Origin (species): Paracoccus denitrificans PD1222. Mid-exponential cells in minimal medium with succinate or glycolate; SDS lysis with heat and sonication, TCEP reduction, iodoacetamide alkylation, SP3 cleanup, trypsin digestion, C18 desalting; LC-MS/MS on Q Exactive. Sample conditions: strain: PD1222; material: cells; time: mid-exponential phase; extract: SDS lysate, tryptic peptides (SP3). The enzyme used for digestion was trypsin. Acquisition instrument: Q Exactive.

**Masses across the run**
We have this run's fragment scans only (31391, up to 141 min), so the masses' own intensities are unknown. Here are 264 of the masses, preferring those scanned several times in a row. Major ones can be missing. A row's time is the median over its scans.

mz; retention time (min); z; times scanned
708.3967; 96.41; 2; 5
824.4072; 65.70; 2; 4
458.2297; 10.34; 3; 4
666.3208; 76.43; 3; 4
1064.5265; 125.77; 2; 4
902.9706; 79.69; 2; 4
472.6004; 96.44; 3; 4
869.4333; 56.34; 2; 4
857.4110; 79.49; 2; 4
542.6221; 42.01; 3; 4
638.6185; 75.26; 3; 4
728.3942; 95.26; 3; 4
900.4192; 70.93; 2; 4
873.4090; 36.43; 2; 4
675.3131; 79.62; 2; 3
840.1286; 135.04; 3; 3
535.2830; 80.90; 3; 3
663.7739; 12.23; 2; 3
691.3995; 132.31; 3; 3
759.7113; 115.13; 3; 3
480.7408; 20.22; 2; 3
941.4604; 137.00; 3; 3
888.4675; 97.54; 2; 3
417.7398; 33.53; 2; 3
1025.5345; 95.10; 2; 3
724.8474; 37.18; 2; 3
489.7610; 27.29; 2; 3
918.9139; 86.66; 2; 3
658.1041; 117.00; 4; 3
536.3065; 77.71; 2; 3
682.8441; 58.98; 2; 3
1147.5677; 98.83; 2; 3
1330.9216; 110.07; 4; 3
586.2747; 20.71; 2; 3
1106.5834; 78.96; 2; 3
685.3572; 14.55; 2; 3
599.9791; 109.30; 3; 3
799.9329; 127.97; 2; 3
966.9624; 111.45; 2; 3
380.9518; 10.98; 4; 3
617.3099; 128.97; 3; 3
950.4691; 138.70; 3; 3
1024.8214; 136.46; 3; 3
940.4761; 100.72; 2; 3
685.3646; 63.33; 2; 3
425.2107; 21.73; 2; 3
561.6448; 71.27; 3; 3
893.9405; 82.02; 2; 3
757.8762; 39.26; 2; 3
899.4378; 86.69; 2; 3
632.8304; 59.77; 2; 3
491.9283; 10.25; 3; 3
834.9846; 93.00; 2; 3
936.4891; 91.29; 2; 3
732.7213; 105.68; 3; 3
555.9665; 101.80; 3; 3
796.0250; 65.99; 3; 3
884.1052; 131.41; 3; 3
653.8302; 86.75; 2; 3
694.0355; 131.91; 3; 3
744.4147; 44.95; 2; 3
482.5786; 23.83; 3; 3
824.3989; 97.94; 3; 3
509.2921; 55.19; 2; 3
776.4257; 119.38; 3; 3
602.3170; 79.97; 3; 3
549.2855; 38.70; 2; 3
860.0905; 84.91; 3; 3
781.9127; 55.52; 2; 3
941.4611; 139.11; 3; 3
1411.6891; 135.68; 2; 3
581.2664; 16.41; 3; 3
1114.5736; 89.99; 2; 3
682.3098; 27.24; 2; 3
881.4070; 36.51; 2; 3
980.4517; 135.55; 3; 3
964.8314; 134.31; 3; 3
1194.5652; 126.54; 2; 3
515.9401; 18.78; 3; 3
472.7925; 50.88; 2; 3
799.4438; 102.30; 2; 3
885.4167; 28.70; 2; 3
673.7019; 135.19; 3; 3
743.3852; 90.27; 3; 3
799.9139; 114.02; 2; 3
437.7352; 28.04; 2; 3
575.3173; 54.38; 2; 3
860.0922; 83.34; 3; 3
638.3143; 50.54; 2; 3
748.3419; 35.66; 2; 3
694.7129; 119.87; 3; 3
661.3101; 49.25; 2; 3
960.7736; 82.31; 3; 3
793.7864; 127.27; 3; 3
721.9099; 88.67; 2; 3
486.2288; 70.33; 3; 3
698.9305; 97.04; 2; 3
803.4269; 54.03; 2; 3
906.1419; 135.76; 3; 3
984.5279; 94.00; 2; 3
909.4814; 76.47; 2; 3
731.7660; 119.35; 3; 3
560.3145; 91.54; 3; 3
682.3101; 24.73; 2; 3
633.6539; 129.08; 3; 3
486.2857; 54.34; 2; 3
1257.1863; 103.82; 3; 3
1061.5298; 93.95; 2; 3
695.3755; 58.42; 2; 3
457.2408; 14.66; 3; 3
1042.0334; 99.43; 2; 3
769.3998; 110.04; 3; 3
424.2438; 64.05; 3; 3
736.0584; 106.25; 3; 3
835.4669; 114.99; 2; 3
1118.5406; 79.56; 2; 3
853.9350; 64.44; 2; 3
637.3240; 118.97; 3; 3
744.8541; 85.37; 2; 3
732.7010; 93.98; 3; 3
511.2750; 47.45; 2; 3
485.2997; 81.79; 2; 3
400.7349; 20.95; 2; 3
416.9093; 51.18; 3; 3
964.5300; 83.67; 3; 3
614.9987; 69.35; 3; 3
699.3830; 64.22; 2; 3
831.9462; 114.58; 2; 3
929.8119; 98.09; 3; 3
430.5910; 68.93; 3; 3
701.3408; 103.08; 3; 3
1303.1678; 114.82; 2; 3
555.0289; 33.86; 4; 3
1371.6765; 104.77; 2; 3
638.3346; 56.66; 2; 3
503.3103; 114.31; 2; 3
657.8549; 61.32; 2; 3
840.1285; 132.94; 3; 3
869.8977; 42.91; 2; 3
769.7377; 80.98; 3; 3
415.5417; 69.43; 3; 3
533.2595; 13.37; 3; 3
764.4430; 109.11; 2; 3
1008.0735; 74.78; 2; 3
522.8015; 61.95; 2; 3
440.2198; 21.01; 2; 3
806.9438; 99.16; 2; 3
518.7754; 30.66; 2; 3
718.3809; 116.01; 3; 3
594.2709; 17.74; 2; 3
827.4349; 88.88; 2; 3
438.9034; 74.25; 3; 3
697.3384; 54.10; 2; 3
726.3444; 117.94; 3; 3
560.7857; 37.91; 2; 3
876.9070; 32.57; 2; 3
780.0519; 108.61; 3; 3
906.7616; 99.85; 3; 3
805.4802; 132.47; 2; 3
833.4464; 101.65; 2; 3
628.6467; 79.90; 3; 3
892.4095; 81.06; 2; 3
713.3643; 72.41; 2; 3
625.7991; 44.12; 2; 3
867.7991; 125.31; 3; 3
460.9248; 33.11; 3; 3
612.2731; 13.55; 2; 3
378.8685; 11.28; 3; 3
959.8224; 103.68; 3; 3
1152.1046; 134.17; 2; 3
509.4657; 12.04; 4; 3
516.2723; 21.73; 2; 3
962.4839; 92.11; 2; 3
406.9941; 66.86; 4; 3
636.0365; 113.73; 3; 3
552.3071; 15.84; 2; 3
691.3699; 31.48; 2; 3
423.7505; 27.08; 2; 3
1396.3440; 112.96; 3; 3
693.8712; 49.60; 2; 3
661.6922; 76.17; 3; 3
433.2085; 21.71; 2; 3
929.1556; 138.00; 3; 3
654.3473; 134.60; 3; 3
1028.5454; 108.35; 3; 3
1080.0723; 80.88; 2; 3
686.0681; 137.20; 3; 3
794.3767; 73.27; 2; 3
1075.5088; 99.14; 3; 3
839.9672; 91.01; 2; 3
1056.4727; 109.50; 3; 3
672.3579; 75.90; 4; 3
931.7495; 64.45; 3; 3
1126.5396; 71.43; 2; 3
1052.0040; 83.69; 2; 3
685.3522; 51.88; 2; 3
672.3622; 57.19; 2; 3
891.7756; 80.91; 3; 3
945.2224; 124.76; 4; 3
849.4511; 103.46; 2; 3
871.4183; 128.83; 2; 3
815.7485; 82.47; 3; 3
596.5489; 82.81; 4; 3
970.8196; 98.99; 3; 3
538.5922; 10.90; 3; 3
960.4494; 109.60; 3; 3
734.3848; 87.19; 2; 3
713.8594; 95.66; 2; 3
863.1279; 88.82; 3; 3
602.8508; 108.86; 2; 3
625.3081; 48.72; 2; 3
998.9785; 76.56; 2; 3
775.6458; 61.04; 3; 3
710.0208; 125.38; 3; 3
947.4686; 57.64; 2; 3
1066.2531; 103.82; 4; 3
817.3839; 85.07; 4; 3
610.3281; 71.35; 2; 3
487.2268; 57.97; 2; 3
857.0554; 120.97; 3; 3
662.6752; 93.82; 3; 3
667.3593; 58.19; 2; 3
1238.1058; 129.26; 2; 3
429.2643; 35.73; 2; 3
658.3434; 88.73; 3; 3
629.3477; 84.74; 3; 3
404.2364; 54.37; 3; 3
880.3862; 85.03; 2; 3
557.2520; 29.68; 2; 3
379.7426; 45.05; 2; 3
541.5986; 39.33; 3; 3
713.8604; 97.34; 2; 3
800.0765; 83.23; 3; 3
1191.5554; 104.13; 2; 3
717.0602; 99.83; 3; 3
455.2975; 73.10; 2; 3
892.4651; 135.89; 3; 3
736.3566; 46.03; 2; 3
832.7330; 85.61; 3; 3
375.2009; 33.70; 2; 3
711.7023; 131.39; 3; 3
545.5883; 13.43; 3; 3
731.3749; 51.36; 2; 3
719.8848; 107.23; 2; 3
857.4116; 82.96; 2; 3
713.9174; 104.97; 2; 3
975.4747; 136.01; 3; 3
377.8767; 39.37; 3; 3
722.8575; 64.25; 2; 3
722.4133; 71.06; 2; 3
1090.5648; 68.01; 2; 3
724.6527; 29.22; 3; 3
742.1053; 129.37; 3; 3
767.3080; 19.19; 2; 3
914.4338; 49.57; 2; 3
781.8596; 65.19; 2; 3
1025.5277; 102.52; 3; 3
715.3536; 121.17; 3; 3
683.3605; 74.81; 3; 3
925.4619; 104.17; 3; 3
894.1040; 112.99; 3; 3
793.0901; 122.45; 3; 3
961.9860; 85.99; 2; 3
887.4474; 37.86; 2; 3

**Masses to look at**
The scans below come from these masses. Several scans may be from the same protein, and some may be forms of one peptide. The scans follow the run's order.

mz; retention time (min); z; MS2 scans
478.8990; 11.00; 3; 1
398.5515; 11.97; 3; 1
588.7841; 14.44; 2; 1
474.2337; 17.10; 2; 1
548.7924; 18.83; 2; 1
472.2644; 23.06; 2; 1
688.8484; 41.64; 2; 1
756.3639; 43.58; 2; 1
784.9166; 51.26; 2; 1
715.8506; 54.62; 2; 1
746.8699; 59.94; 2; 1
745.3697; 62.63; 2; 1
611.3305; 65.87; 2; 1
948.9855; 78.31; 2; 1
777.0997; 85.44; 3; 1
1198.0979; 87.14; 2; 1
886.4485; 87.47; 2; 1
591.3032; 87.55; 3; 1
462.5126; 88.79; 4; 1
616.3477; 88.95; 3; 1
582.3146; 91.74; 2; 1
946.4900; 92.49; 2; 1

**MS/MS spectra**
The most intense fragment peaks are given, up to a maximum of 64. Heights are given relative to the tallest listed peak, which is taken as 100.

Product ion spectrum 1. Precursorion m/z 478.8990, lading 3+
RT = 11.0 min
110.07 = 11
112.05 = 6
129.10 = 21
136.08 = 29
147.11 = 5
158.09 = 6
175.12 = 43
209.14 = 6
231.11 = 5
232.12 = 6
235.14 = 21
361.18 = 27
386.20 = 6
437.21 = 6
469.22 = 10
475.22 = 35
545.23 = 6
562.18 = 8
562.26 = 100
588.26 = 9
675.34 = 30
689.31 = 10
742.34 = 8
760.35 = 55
Identified fragments: 175.12 -> y1 +R, 361.18 -> y3 +GE, 475.22 -> y4 +N, 562.26 -> y5 +S, 675.34 -> y6 +L, 588.26 -> b6, 689.31 -> b7 +T, 760.35 -> b8 +A, 158.09 -> y1-NH3, 545.23 -> y5-NH3, 742.34 -> b8-H2O, 386.20 -> internal ALSN
Top candidate: TGDKGETALSNGER
Estimated probability: 0.99

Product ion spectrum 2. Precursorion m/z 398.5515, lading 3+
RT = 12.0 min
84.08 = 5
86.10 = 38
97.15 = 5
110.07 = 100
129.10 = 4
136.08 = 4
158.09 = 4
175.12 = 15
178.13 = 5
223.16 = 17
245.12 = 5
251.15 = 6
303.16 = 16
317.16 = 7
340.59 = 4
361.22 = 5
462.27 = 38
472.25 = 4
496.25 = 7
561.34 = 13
Identified fragments: 175.12 -> y1 +R, 361.22 -> y3 +VS, 462.27 -> y4 +T, 561.34 -> y5 +V, 472.25 -> y9++, 251.15 -> b2 +HL, 496.25 -> b5 +GTS, 317.16 -> b6++ +H, 158.09 -> y1-NH3, 245.12 -> y2-NH3, 223.16 -> a2, 86.10 -> imm(L/I), 110.07 -> imm(H)
Top candidate: HLGTSHVTVSR
Estimated probability: 0.99

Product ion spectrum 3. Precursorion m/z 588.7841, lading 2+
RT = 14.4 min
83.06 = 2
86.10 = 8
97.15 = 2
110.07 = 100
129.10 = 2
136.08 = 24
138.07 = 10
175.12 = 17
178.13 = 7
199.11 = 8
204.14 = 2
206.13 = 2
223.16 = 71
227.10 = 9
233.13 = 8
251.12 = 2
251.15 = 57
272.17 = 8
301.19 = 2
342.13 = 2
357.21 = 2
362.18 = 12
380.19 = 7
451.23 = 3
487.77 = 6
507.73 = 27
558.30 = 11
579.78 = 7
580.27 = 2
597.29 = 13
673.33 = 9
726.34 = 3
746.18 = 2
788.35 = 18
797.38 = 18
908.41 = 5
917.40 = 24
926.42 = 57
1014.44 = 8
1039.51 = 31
Identified fragments: 175.12 -> y1 +R, 597.29 -> y5, 726.34 -> y6 +E, 797.38 -> y7 +A, 926.42 -> y8 +E, 1039.51 -> y9 +L, 251.15 -> b2 +HL, 380.19 -> b3 +E, 451.23 -> b4 +A, 580.27 -> b5 +E, 908.41 -> y8-H2O, 362.18 -> b3-H2O, 223.16 -> a2, 579.78 -> p-H2O++, 86.10 -> imm(L/I), 110.07 -> imm(H), 136.08 -> imm(Y)
Top candidate: HLEAEGTTYR
Estimated probability: 0.99
Further peaks fit a co-eluting peptide: YPEDDGQTPR, 2+, precursor 589.26. Ions: 272.17 -> y2, 558.30 -> y5, 673.33 -> y6, 788.35 -> y7, 917.40 -> y8, 1014.44 -> y9

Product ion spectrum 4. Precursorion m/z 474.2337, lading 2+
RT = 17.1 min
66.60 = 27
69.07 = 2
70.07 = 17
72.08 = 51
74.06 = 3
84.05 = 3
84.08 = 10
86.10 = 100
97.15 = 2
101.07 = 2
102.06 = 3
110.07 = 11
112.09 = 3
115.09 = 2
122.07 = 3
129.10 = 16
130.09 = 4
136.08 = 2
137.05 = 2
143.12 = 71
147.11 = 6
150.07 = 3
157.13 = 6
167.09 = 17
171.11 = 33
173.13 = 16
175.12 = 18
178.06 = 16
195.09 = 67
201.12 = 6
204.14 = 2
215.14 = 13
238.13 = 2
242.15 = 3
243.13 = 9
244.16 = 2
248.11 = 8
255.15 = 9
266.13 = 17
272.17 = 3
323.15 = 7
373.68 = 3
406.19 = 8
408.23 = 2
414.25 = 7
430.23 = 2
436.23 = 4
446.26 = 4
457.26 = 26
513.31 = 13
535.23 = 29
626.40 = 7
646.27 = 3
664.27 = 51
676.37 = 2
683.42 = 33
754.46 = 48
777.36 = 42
Identified fragments: 175.12 -> y1 +R, 406.19 -> y3 +C(cam)A, 535.23 -> y4 +E, 664.27 -> y5 +E, 777.36 -> y6 +I, 171.11 -> b2 +AV, 143.12 -> a2, 215.14 -> internal IE-CO, 243.13 -> internal IE, 72.08 -> imm(V), 84.05 -> imm(E-H2O), 86.10 -> imm(L/I), 102.06 -> imm(E), 112.09 -> imm(R-NH3)
Top candidate: AVIEEC(cam)AR
Estimated probability: 0.99

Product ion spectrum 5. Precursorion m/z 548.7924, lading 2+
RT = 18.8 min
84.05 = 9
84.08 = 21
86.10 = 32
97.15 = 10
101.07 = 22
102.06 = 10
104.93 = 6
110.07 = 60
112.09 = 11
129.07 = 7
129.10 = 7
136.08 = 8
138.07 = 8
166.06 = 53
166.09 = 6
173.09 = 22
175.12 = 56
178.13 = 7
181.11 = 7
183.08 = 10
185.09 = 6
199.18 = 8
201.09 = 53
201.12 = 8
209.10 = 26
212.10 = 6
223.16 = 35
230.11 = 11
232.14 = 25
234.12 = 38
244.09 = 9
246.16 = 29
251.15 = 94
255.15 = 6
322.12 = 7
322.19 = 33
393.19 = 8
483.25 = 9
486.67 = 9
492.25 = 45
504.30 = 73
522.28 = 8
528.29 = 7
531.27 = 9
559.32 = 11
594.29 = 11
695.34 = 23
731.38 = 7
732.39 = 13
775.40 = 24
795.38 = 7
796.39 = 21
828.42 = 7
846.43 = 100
Identified fragments: 175.12 -> y1 +R, 246.16 -> y2 +A, 559.32 -> y5 +EIA, 775.40 -> y7 +TD, 846.43 -> y8 +A, 492.25 -> y9++ +H, 251.15 -> b2 +LH, 322.19 -> b3 +A, 828.42 -> y8-H2O, 483.25 -> y9-H2O++, 223.16 -> a2, 173.09 -> internal AT, 181.11 -> internal HA-CO, 209.10 -> internal HA, 84.05 -> imm(E-H2O), 86.10 -> imm(L/I), 102.06 -> imm(E), 110.07 -> imm(H), 112.09 -> imm(R-NH3)
Top candidate: LHATDEIAAR
Estimated probability: 0.99

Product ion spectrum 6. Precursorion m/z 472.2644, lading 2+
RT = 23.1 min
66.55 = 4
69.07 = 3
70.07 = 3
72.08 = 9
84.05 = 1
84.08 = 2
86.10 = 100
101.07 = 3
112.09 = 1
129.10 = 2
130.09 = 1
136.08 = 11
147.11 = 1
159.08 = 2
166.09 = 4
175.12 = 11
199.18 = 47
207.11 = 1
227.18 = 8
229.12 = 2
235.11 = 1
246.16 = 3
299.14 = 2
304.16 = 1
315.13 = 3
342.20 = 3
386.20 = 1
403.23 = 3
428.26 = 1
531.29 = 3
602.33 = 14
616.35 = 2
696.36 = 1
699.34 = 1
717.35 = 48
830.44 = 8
Identified fragments: 175.12 -> y1 +R, 304.16 -> y2 +E, 403.23 -> y3 +V, 531.29 -> y4 +Q, 602.33 -> y5 +A, 717.35 -> y6 +D, 830.44 -> y7 +I, 227.18 -> b2 +II, 342.20 -> b3 +D, 386.20 -> y3-NH3, 699.34 -> y6-H2O, 199.18 -> a2, 229.12 -> internal ID, 315.13 -> internal DAQ, 72.08 -> imm(V), 84.05 -> imm(E-H2O), 86.10 -> imm(L/I), 101.07 -> imm(Q), 112.09 -> imm(R-NH3)
Top candidate: IIDAQVER
Estimated probability: 0.99

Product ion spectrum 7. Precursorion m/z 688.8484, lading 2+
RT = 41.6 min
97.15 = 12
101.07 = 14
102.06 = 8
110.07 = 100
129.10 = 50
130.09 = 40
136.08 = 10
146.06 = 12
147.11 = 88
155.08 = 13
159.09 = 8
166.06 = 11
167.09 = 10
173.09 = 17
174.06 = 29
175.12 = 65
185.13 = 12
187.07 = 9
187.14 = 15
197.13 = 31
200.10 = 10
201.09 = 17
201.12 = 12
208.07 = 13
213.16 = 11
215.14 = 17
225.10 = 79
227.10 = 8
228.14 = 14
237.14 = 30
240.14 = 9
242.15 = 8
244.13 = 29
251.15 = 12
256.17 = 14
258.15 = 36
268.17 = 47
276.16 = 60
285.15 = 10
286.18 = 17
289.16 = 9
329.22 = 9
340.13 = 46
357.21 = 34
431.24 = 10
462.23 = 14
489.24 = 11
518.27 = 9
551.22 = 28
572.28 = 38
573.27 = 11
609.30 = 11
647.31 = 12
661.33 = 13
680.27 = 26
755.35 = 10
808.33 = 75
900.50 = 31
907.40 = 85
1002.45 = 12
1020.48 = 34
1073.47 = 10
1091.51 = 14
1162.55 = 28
Identified fragments: 175.12 -> y1 +R, 551.22 -> y4 +TC(cam)D, 680.27 -> y5 +E, 808.33 -> y6 +Q, 907.40 -> y7 +V, 1020.48 -> y8 +L, 1091.51 -> y9 +A, 1162.55 -> y10 +A, 215.14 -> b2 +LT, 286.18 -> b3 +A, 357.21 -> b4 +A, 573.27 -> y10-NH3++, 197.13 -> b2-H2O, 268.17 -> b3-H2O, 187.14 -> a2, 329.22 -> a4, 244.13 -> internal TAA, 256.17 -> internal AAL, 101.07 -> imm(Q), 102.06 -> imm(E)
Top candidate: LTAALVQETC(cam)DR
Estimated probability: 0.99

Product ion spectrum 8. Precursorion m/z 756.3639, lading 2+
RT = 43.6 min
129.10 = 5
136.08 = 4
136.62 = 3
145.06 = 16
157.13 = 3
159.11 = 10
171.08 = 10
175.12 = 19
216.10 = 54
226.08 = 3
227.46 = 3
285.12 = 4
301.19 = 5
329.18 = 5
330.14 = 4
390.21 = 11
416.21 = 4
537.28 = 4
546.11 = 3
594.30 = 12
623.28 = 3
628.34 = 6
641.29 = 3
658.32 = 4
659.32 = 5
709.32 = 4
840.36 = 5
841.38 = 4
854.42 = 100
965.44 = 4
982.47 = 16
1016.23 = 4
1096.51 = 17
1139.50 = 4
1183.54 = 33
Identified fragments: 175.12 -> y1 +R, 390.21 -> y3 +NT, 537.28 -> y4 +F, 594.30 -> y5 +G, 854.42 -> y7 +PY, 982.47 -> y8 +Q, 1096.51 -> y9 +N, 1183.54 -> y10 +S, 145.06 -> b2 +SG, 216.10 -> b3 +A, 329.18 -> b4 +L, 416.21 -> b5 +S, 658.32 -> b7 +NQ, 965.44 -> y8-NH3, 641.29 -> b7-NH3, 301.19 -> a4, 330.14 -> internal SNQ, 136.08 -> imm(Y)
Top candidate: SGALSNQPYGFNTR
Estimated probability: 0.99

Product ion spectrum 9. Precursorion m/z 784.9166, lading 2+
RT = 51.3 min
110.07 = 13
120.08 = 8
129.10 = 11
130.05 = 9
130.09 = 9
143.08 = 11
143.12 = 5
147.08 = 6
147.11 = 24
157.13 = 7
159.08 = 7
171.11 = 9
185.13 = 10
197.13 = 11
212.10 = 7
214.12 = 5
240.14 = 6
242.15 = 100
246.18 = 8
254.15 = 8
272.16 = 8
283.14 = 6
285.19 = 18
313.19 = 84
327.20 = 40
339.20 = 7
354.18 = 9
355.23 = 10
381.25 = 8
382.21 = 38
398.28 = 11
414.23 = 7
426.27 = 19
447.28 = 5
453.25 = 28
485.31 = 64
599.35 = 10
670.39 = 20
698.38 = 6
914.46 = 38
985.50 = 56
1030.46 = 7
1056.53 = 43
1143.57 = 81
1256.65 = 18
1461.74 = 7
Identified fragments: 147.11 -> y1 +K, 246.18 -> y2 +V, 485.31 -> y5 +PAA, 599.35 -> y6 +N, 670.39 -> y7 +A, 914.46 -> y9 +ED, 985.50 -> y10 +A, 1056.53 -> y11 +A, 1143.57 -> y12 +S, 1256.65 -> y13 +L, 143.08 -> b2 +AA, 242.15 -> b3 +V, 313.19 -> b4 +A, 426.27 -> b5 +L, 129.10 -> y1-H2O, 130.09 -> y1-NH3, 285.19 -> a4, 398.28 -> a5, 143.12 -> internal AV-CO, 157.13 -> internal AL-CO, 159.08 -> internal SA, 171.11 -> internal AV, 185.13 -> internal AL, 212.10 -> internal NP, 240.14 -> internal PAA, 254.15 -> internal ALS-H2O, 272.16 -> internal ALS, 283.14 -> internal ANP, 339.20 -> internal PAAV, 354.18 -> internal ANPA, 355.23 -> internal AVAL
Top candidate: AAVALSAAEDANPAAVK
Estimated probability: 0.99

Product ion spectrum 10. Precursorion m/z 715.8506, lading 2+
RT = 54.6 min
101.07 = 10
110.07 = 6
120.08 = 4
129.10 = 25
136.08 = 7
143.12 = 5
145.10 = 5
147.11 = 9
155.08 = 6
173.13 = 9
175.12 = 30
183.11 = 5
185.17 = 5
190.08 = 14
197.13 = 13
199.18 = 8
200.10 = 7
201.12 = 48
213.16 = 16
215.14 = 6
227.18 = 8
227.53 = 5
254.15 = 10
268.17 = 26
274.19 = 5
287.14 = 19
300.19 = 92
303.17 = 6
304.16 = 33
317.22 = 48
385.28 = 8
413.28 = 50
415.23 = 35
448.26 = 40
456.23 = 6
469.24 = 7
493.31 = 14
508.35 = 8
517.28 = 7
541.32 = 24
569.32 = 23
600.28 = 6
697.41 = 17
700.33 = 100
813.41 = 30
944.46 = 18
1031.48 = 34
Identified fragments: 175.12 -> y1 +R, 304.16 -> y2 +E, 700.33 -> y6, 813.41 -> y7 +L, 944.46 -> y8 +M, 1031.48 -> y9 +S, 201.12 -> b2 +IS, 287.14 -> y2-NH3, 183.11 -> b2-H2O, 254.15 -> b3-H2O, 469.24 -> b5-H2O, 600.28 -> b6-H2O, 173.13 -> a2, 101.07 -> imm(Q)
Top candidate: ISAQSMLPSPDER
Estimated probability: 0.99

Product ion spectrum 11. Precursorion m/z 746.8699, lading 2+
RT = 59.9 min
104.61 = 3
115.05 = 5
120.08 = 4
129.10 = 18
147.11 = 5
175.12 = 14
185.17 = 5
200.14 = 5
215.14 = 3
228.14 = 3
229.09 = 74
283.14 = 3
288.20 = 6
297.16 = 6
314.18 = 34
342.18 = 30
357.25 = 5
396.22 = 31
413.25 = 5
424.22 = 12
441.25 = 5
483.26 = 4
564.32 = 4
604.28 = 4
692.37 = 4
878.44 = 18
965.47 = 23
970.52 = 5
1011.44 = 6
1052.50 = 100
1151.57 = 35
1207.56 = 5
Identified fragments: 175.12 -> y1 +R, 288.20 -> y2 +I, 564.32 -> y4 +FE, 692.37 -> y5 +Q, 878.44 -> y7 +GE, 965.47 -> y8 +S, 1052.50 -> y9 +S, 1151.57 -> y10 +V, 115.05 -> b2 +GG, 229.09 -> b3 +N, 342.18 -> b4 +L, 441.25 -> b5 +V, 424.22 -> b5-NH3, 314.18 -> a4, 413.25 -> a5, 200.14 -> internal NL-CO, 228.14 -> internal NL, 120.08 -> imm(F)
Top candidate: GGNLVSSGEQFEIR
Estimated probability: 0.99

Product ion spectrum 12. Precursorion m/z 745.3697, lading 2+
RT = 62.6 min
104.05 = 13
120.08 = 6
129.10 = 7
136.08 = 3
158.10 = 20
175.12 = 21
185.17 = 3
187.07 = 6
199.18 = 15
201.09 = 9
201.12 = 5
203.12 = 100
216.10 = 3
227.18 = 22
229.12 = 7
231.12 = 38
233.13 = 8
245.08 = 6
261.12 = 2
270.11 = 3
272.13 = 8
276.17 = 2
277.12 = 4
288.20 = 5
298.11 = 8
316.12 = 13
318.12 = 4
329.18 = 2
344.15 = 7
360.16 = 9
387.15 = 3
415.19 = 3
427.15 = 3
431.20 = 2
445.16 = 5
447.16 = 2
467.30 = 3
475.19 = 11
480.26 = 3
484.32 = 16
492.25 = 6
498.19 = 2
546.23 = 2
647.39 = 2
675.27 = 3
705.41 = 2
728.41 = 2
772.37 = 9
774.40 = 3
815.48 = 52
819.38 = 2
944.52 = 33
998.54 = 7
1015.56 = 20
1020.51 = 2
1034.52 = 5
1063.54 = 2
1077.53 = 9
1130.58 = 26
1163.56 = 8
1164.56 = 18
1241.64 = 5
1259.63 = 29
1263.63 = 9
Identified fragments: 175.12 -> y1 +R, 288.20 -> y2 +L, 484.32 -> y4 +PV, 647.39 -> y5 +Y, 815.48 -> y7 +AP, 944.52 -> y8 +E, 1015.56 -> y9 +A, 1130.58 -> y10 +D, 1259.63 -> y11 +E, 231.12 -> b2 +MV, 360.16 -> b3 +E, 475.19 -> b4 +D, 546.23 -> b5 +A, 675.27 -> b6 +E, 467.30 -> y4-NH3, 998.54 -> y9-NH3, 203.12 -> a2, 187.07 -> internal DA, 201.09 -> internal AE, 201.12 -> internal VE-CO, 229.12 -> internal VE, 233.13 -> internal PY-CO, 245.08 -> internal ED, 261.12 -> internal PY, 272.13 -> internal AEA, 298.11 -> internal EDA-H2O, 316.12 -> internal EDA, 344.15 -> internal VED, 387.15 -> internal DAEA, 415.19 -> internal VEDA, 445.16 -> internal EDAE, 104.05 -> imm(M), 136.08 -> imm(Y)
Top candidate: MVEDAEAPYPVLR
Estimated probability: 0.99

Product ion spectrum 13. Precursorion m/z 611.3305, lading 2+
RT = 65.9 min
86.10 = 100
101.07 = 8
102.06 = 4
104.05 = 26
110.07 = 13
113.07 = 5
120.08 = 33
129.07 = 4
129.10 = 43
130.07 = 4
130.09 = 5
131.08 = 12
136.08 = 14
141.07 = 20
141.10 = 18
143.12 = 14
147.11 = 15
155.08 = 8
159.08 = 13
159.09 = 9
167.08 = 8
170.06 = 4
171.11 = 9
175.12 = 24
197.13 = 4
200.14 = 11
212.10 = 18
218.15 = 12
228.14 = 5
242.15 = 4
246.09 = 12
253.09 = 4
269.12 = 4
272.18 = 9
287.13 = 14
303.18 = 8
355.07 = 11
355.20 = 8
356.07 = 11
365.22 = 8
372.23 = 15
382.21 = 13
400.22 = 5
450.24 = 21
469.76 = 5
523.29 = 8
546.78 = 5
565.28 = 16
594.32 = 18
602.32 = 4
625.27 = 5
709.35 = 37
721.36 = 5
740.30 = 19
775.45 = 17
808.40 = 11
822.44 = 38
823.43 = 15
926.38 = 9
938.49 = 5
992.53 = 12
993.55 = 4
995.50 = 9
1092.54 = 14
Identified fragments: 147.11 -> y1 +K, 218.15 -> y2 +A, 365.22 -> y3 +F, 523.29 -> y5 +SA, 594.32 -> y6 +A, 709.35 -> y7 +D, 822.44 -> y8 +I, 992.53 -> y10 +GL, 159.08 -> b2 +GT, 287.13 -> b4 +AG, 400.22 -> b5 +L, 129.10 -> y1-H2O, 130.09 -> y1-NH3, 200.14 -> y2-H2O, 141.07 -> b2-H2O, 212.10 -> b3-H2O, 269.12 -> b4-H2O, 382.21 -> b5-H2O, 131.08 -> a2, 372.23 -> a5, 602.32 -> p-H2O++, 101.07 -> internal AG-CO, 129.07 -> internal AG, 143.12 -> internal GL-CO, 171.11 -> internal GL, 242.15 -> internal AGL, 86.10 -> imm(L/I), 120.08 -> imm(F)
Top candidate: GTAGLIDASAFAK
Estimated probability: 0.99

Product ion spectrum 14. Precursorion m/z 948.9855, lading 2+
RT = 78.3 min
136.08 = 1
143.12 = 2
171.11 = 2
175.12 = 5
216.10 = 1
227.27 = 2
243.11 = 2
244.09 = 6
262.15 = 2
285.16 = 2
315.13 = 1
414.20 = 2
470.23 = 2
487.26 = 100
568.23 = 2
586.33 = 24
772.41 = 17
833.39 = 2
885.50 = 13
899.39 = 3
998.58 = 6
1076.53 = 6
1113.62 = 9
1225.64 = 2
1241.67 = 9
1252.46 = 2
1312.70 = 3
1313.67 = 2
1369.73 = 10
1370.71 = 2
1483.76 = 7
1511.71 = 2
Identified fragments: 175.12 -> y1 +R, 262.15 -> y2 +S, 487.26 -> y5 +PGA, 586.33 -> y6 +V, 772.41 -> y7 +W, 885.50 -> y8 +L, 998.58 -> y9 +I, 1113.62 -> y10 +D, 1241.67 -> y11 +Q, 1312.70 -> y12 +A, 1369.73 -> y13 +G, 1483.76 -> y14 +N, 171.11 -> b2 +VA, 285.16 -> b3 +N, 414.20 -> b4 +E, 899.39 -> b9, 470.23 -> y5-NH3, 568.23 -> b6-NH3, 143.12 -> a2, 216.10 -> internal GAS, 243.11 -> internal NGA, 244.09 -> internal NE, 315.13 -> internal ANE
Top candidate: VANENGAQDILWVPGASR
Estimated probability: 0.99

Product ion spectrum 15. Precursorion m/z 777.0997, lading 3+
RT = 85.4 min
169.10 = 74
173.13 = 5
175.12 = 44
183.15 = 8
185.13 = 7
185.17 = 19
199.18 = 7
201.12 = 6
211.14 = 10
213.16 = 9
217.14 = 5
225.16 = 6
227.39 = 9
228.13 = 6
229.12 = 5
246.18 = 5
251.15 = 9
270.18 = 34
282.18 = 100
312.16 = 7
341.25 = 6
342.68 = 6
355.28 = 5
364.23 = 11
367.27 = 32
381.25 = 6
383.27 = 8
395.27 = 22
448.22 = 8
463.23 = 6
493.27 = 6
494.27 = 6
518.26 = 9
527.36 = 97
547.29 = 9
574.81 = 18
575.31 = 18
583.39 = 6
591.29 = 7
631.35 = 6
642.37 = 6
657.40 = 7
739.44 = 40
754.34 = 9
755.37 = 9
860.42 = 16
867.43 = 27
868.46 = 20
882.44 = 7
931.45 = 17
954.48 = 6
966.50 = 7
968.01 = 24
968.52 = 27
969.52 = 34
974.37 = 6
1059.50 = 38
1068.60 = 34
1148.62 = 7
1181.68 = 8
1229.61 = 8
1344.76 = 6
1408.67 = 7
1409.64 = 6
Identified fragments: 246.18 -> y2 +VK, 527.36 -> y5 +PAL, 642.37 -> y6 +D, 739.44 -> y7 +P, 969.52 -> y9 +TE, 1068.60 -> y10 +V, 1181.68 -> y11 +I, 1344.76 -> y12 +Y, 968.01 -> y17++, 211.14 -> b2 +IP, 282.18 -> b3 +A, 395.27 -> b4 +I, 493.27 -> b9++, 1148.62 -> b10 +Y, 574.81 -> b10++, 631.35 -> b11++ +I, 341.25 -> y3-H2O, 968.52 -> b9-NH3, 183.15 -> a2, 367.27 -> a4, 169.10 -> internal PA, 173.13 -> internal VT-CO, 185.13 -> internal AI, 185.17 -> internal IV-CO, 201.12 -> internal VT, 213.16 -> internal IV, 229.12 -> internal VE, 381.25 -> internal AIPV, 463.23 -> internal PVEH, 591.29 -> internal PVEHQ, 575.31 -> b10++ iso1
Top candidate: IPAIPVEHQYIVTEPDPALVK
Estimated probability: 0.99

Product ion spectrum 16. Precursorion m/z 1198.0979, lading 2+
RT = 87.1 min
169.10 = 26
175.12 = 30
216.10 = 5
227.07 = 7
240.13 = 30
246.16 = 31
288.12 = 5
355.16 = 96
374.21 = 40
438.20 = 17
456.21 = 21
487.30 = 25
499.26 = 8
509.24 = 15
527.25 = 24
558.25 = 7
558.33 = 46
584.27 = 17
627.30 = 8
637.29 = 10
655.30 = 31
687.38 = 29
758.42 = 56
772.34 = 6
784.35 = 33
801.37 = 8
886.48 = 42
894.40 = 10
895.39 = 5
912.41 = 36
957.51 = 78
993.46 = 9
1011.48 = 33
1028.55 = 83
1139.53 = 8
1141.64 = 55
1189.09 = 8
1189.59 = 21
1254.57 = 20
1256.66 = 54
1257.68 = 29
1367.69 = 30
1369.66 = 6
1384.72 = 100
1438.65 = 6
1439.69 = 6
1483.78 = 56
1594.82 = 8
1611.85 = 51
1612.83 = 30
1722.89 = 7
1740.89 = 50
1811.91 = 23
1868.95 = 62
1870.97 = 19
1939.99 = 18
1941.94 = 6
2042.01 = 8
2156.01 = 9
Identified fragments: 175.12 -> y1 +R, 246.16 -> y2 +A, 374.21 -> y3 +Q, 487.30 -> y4 +L, 558.33 -> y5 +A, 687.38 -> y6 +E, 758.42 -> y7 +A, 886.48 -> y8 +Q, 957.51 -> y9 +A, 1028.55 -> y10 +A, 1141.64 -> y11 +L, 1256.66 -> y12 +D, 1384.72 -> y13 +Q, 1483.78 -> y14 +V, 1611.85 -> y15 +Q, 1740.89 -> y16 +E, 1811.91 -> y17 +A, 1868.95 -> y18 +G, 1939.99 -> y19 +A, 169.10 -> b2 +PA, 240.13 -> b3 +A, 355.16 -> b4 +D, 456.21 -> b5 +T, 527.25 -> b6 +A, 584.27 -> b7 +G, 655.30 -> b8 +A, 784.35 -> b9 +E, 912.41 -> b10 +Q, 1011.48 -> b11 +V, 1139.53 -> b12 +Q, 1254.57 -> b13 +D, 1367.69 -> y13-NH3, 1594.82 -> y15-NH3, 1722.89 -> y16-H2O, 438.20 -> b5-H2O, 509.24 -> b6-H2O, 637.29 -> b8-H2O, 894.40 -> b10-H2O, 993.46 -> b11-H2O, 1189.09 -> p-H2O++, 1189.59 -> p-NH3++, 288.12 -> internal ADT
Top candidate: PAADTAGAEQVQDLAAQAEALQAR
Estimated probability: 0.90

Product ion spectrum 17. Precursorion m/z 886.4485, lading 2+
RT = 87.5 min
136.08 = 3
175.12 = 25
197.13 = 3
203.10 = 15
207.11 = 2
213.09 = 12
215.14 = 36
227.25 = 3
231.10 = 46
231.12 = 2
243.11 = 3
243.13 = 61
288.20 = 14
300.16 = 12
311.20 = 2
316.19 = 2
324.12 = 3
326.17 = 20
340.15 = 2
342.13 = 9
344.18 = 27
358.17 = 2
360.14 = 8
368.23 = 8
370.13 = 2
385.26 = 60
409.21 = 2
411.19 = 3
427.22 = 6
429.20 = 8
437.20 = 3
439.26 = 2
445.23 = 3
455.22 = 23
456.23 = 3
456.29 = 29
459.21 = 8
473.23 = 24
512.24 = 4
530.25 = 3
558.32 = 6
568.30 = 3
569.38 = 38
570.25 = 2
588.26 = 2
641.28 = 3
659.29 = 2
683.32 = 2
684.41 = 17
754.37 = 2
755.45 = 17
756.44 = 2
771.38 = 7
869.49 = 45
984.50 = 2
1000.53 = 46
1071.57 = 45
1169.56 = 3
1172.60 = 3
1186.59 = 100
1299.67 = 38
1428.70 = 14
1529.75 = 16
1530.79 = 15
Identified fragments: 175.12 -> y1 +R, 288.20 -> y2 +L, 385.26 -> y3 +P, 456.29 -> y4 +A, 569.38 -> y5 +L, 684.41 -> y6 +D, 755.45 -> y7 +A, 869.49 -> y8 +N, 1000.53 -> y9 +M, 1071.57 -> y10 +A, 1186.59 -> y11 +D, 1299.67 -> y12 +I, 1428.70 -> y13 +E, 1529.75 -> y14 +T, 243.13 -> b2 +LE, 344.18 -> b3 +T, 473.23 -> b4 +E, 368.23 -> y3-NH3, 439.26 -> y4-NH3, 1169.56 -> y11-NH3, 326.17 -> b3-H2O, 455.22 -> b4-H2O, 568.30 -> b5-H2O, 683.32 -> b6-H2O, 754.37 -> b7-H2O, 215.14 -> a2, 316.19 -> a3, 445.23 -> a4, 203.10 -> internal ET-CO, 213.09 -> internal ET-H2O, 231.10 -> internal ET, 300.16 -> internal IDA, 342.13 -> internal ETE-H2O, 360.14 -> internal ETE, 429.20 -> internal EIDA, 459.21 -> internal TEID
Top candidate: LETEIDAMNADLAPLR
Estimated probability: 0.99

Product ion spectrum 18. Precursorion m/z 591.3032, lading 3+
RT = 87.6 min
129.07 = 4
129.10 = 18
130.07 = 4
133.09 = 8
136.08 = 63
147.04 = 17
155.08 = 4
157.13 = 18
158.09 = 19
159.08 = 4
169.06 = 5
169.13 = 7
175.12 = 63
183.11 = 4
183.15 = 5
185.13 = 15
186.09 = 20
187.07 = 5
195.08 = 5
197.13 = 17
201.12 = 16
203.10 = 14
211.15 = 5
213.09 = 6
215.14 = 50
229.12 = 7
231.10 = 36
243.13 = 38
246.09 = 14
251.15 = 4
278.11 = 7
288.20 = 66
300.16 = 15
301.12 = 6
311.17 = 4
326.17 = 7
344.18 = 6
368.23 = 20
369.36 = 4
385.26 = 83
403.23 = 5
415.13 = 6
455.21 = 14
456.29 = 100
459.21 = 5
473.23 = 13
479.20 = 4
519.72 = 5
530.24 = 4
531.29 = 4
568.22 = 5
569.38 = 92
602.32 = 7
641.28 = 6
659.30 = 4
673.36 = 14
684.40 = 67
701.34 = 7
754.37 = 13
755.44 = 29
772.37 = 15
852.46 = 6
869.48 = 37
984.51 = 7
The same neutral mass as scan 17, in a different charge state and at about the same time. Recurring here: that scan's y1, y2, y3, y4, y5, y6, y7 and y8.
Identified fragments: 175.12 -> y1 +R, 288.20 -> y2 +L, 385.26 -> y3 +P, 456.29 -> y4 +A, 569.38 -> y5 +L, 684.40 -> y6 +D, 755.44 -> y7 +A, 869.48 -> y8 +N, 243.13 -> b2 +LE, 344.18 -> b3 +T, 473.23 -> b4 +E, 701.34 -> b6 +ID, 772.37 -> b7 +A, 158.09 -> y1-NH3, 368.23 -> y3-NH3, 852.46 -> y8-NH3, 326.17 -> b3-H2O, 455.21 -> b4-H2O, 754.37 -> b7-H2O, 215.14 -> a2, 157.13 -> internal LA-CO, 159.08 -> internal DA-CO, 183.15 -> internal PL-CO, 185.13 -> internal LA, 186.09 -> internal NA, 187.07 -> internal DA, 201.12 -> internal ID-CO, 203.10 -> internal ET-CO, 211.15 -> internal PL, 213.09 -> internal ET-H2O, 229.12 -> internal ID, 231.10 -> internal ET, 246.09 -> internal MN, 300.16 -> internal IDA, 301.12 -> internal NAD, 459.21 -> internal TEID
Top candidate: LETEIDAMNADLAPLR
Estimated probability: 0.99

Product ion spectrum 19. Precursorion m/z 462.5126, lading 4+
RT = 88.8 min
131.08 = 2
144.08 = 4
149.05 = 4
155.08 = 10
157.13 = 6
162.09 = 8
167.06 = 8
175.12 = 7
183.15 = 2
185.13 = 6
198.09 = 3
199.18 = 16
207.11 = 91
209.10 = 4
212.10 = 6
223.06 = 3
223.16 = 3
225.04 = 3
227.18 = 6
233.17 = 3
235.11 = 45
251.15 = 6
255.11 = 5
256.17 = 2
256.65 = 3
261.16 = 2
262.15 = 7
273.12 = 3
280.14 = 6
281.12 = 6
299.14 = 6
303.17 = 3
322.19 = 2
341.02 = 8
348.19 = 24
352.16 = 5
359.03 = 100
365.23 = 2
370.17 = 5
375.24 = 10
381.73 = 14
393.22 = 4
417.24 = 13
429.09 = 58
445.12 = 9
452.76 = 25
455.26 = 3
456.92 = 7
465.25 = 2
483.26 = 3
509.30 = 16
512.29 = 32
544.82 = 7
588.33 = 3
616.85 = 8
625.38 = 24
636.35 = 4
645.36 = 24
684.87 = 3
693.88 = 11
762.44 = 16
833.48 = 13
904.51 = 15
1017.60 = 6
Identified fragments: 175.12 -> y1 +R, 262.15 -> y2 +S, 375.24 -> y3 +L, 512.29 -> y4 +H, 256.65 -> y4++, 625.38 -> y5 +L, 762.44 -> y6 +H, 381.73 -> y6++, 833.48 -> y7 +A, 417.24 -> y7++, 904.51 -> y8 +A, 452.76 -> y8++, 1017.60 -> y9 +L, 509.30 -> y9++, 544.82 -> y10++ +A, 588.33 -> y11++ +S, 616.85 -> y12++ +G, 645.36 -> y13++ +G, 693.88 -> y14++ +P, 235.11 -> b2 +SF, 348.19 -> b3 +I, 636.35 -> y13-H2O++, 207.11 -> a2, 155.08 -> internal PG, 157.13 -> internal AL-CO, 185.13 -> internal AL, 199.18 -> internal IL-CO, 209.10 -> internal AH, 212.10 -> internal PGG, 223.16 -> internal HL-CO, 227.18 -> internal IL, 233.17 -> internal FI-CO, 251.15 -> internal HL, 256.17 -> internal ALA, 261.16 -> internal FI, 273.12 -> internal GGSA, 280.14 -> internal AAH, 299.14 -> internal PGGS, 322.19 -> internal AHL, 370.17 -> internal PGGSA, 393.22 -> internal LAAH, 483.26 -> internal PGGSAL
Top candidate: SFILPGGSALAAHLHLSR
Estimated probability: 0.99

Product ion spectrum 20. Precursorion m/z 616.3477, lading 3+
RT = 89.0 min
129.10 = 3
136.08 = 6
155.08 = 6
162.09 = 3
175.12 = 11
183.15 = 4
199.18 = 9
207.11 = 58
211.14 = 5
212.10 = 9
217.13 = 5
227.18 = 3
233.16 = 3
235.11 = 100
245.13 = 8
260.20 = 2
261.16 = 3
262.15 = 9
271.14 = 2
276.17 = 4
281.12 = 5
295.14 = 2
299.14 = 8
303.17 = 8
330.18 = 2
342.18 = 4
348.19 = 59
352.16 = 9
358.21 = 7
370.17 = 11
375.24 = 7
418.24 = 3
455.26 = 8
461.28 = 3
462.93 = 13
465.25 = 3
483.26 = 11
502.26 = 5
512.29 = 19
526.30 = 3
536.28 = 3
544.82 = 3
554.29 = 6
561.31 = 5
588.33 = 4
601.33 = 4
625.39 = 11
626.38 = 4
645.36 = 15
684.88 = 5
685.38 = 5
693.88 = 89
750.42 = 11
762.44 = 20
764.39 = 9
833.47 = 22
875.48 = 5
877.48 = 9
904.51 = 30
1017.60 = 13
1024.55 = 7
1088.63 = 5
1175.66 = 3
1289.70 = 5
Same neutral mass as scan 19, in a different charge state and at about the same time. Shared peaks include scan 19's y6, y7, y8, y9, y10++, y11++, y13++ and y14++.
Identified fragments: 175.12 -> y1 +R, 262.15 -> y2 +S, 375.24 -> y3 +L, 512.29 -> y4 +H, 762.44 -> y6 +HL, 833.47 -> y7 +A, 904.51 -> y8 +A, 1017.60 -> y9 +L, 1088.63 -> y10 +A, 544.82 -> y10++, 1175.66 -> y11 +S, 588.33 -> y11++, 1289.70 -> y13 +GG, 645.36 -> y13++, 693.88 -> y14++ +P, 750.42 -> y15++ +L, 235.11 -> b2 +SF, 348.19 -> b3 +I, 461.28 -> b4 +L, 358.21 -> y3-NH3, 684.88 -> y14-H2O++, 685.38 -> y14-NH3++, 330.18 -> b3-H2O, 207.11 -> a2, 155.08 -> internal PG, 183.15 -> internal LP-CO, 199.18 -> internal IL-CO, 211.14 -> internal LP, 212.10 -> internal PGG, 227.18 -> internal IL, 233.16 -> internal FI-CO, 261.16 -> internal FI, 299.14 -> internal PGGS, 370.17 -> internal PGGSA, 483.26 -> internal PGGSAL
Top candidate: SFILPGGSALAAHLHLSR
Estimated probability: 0.99

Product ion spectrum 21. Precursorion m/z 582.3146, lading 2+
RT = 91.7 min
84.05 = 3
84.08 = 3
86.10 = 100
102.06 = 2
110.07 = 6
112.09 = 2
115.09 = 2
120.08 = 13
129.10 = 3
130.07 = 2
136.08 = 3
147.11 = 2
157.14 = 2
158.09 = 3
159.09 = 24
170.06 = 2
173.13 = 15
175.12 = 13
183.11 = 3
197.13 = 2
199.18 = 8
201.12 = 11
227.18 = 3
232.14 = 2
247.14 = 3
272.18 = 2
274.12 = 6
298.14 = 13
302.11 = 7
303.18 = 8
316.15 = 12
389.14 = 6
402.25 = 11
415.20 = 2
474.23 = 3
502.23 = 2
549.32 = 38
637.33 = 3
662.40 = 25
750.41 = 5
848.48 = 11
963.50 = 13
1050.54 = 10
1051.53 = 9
Identified fragments: 175.12 -> y1 +R, 232.14 -> y2 +G, 303.18 -> y3 +A, 402.25 -> y4 +V, 549.32 -> y5 +F, 662.40 -> y6 +L, 848.48 -> y7 +W, 963.50 -> y8 +D, 1050.54 -> y9 +S, 201.12 -> b2 +LS, 316.15 -> b3 +D, 502.23 -> b4 +W, 158.09 -> y1-NH3, 183.11 -> b2-H2O, 298.14 -> b3-H2O, 173.13 -> a2, 474.23 -> a4, 247.14 -> internal FV, 274.12 -> internal DW-CO, 302.11 -> internal DW, 389.14 -> internal SDW, 415.20 -> internal DWL, 86.10 -> imm(L/I), 112.09 -> imm(R-NH3), 120.08 -> imm(F), 159.09 -> imm(W)
Top candidate: LSDWLFVAGR
Estimated probability: 0.99

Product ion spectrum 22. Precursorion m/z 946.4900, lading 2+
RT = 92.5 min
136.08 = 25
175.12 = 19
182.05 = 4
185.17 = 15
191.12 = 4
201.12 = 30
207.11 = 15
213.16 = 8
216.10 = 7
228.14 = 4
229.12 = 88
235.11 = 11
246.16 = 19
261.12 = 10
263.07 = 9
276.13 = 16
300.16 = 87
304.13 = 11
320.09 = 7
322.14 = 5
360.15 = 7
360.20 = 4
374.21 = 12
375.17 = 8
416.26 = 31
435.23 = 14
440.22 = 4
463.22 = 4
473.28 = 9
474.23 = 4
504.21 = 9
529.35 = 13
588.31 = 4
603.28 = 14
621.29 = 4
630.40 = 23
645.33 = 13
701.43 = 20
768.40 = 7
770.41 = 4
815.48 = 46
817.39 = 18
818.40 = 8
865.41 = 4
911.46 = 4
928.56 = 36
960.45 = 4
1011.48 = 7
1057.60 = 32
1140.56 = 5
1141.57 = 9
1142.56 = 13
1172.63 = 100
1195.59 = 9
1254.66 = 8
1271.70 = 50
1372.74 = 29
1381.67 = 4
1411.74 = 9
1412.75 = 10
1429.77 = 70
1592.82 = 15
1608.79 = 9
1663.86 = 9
Identified fragments: 175.12 -> y1 +R, 246.16 -> y2 +A, 416.26 -> y4 +GL, 529.35 -> y5 +L, 630.40 -> y6 +T, 701.43 -> y7 +A, 815.48 -> y8 +N, 928.56 -> y9 +L, 1057.60 -> y10 +E, 1172.63 -> y11 +D, 1271.70 -> y12 +V, 1372.74 -> y13 +T, 1429.77 -> y14 +G, 1592.82 -> y15 +Y, 1663.86 -> y16 +A, 229.12 -> b2 +VE, 300.16 -> b3 +A, 463.22 -> b4 +Y, 621.29 -> b6 +GT, 1412.75 -> y14-NH3, 603.28 -> b6-H2O, 201.12 -> a2, 435.23 -> a4, 207.11 -> internal AY-CO, 228.14 -> internal LN, 235.11 -> internal AY, 304.13 -> internal YGT-H2O, 322.14 -> internal YGT, 136.08 -> imm(Y)
Top candidate: VEAYGTVDELNATLGLAR
Estimated probability: 0.99

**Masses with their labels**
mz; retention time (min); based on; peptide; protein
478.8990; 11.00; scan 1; TGDKGETALSNGER; Corrinoid adenosyltransferase (A1B542)
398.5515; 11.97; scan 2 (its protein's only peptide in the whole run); HLGTSHVTVSR; Transcriptional regulator, LysR family (A1B2S1) (rests on one peptide)
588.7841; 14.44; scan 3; HLEAEGTTYR; Helix-turn-helix-domain containing protein, AraC type (A1BAP8)
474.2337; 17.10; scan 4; AVIEEC(cam)AR; OsmC family protein (A1B0J1)
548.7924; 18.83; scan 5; LHATDEIAAR; Corrinoid adenosyltransferase (A1B542)
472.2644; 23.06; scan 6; IIDAQVER; Corrinoid adenosyltransferase (A1B542)
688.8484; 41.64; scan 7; LTAALVQETC(cam)DR; Helix-turn-helix-domain containing protein, AraC type (A1BAP8)
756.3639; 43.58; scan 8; SGALSNQPYGFNTR; OsmC family protein (A1B0J1)
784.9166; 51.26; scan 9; AAVALSAAEDANPAAVK; Corrinoid adenosyltransferase (A1B542)
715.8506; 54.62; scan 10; ISAQSMLPSPDER; Helix-turn-helix-domain containing protein, AraC type (A1BAP8)
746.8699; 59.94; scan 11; GGNLVSSGEQFEIR; FAD dependent oxidoreductase (A1B3D9)
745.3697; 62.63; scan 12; MVEDAEAPYPVLR; Corrinoid adenosyltransferase (A1B542)
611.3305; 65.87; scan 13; GTAGLIDASAFAK; FAD dependent oxidoreductase (A1B3D9)
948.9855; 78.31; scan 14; VANENGAQDILWVPGASR; Corrinoid adenosyltransferase (A1B542)
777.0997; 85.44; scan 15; IPAIPVEHQYIVTEPDPALVK; FAD dependent oxidoreductase (A1B3D9)
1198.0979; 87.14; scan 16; PAADTAGAEQVQDLAAQAEALQAR; Phage tail protein (A1B3J4)
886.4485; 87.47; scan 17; LETEIDAMNADLAPLR; Corrinoid adenosyltransferase (A1B542)
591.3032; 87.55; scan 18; LETEIDAMNADLAPLR; Corrinoid adenosyltransferase (A1B542)
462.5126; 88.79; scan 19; SFILPGGSALAAHLHLSR; Corrinoid adenosyltransferase (A1B542)
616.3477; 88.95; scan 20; SFILPGGSALAAHLHLSR; Corrinoid adenosyltransferase (A1B542)
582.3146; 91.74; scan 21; LSDWLFVAGR; Corrinoid adenosyltransferase (A1B542)
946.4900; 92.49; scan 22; VEAYGTVDELNATLGLAR; Corrinoid adenosyltransferase (A1B542)

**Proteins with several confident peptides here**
- Scans 1, 5, 6, 9, 12, 14, 17, 18, 19, 20, 21 and 22: 10 peptides of Corrinoid adenosyltransferase (Pden_2549, A1B542). These scans cover residues 11-24, 32-59, 79-133, 142-158 and 163-190 of its 190 residues.
- Scans 3, 7 and 10: 3 peptides of Helix-turn-helix-domain containing protein, AraC type (Pden_4528, A1BAP8). These scans cover residues 3-15, 225-236 and 282-291 of its 345 residues.
- Scans 4 and 8: 2 peptides of OsmC family protein (Pden_0924, A1B0J1). These scans cover residues 25-38 and 110-117 of its 140 residues.
- Scans 11, 13 and 15: 3 peptides of FAD dependent oxidoreductase (Pden_1940, A1B3D9). These scans cover residues 194-207, 230-250 and 493-505 of its 830 residues.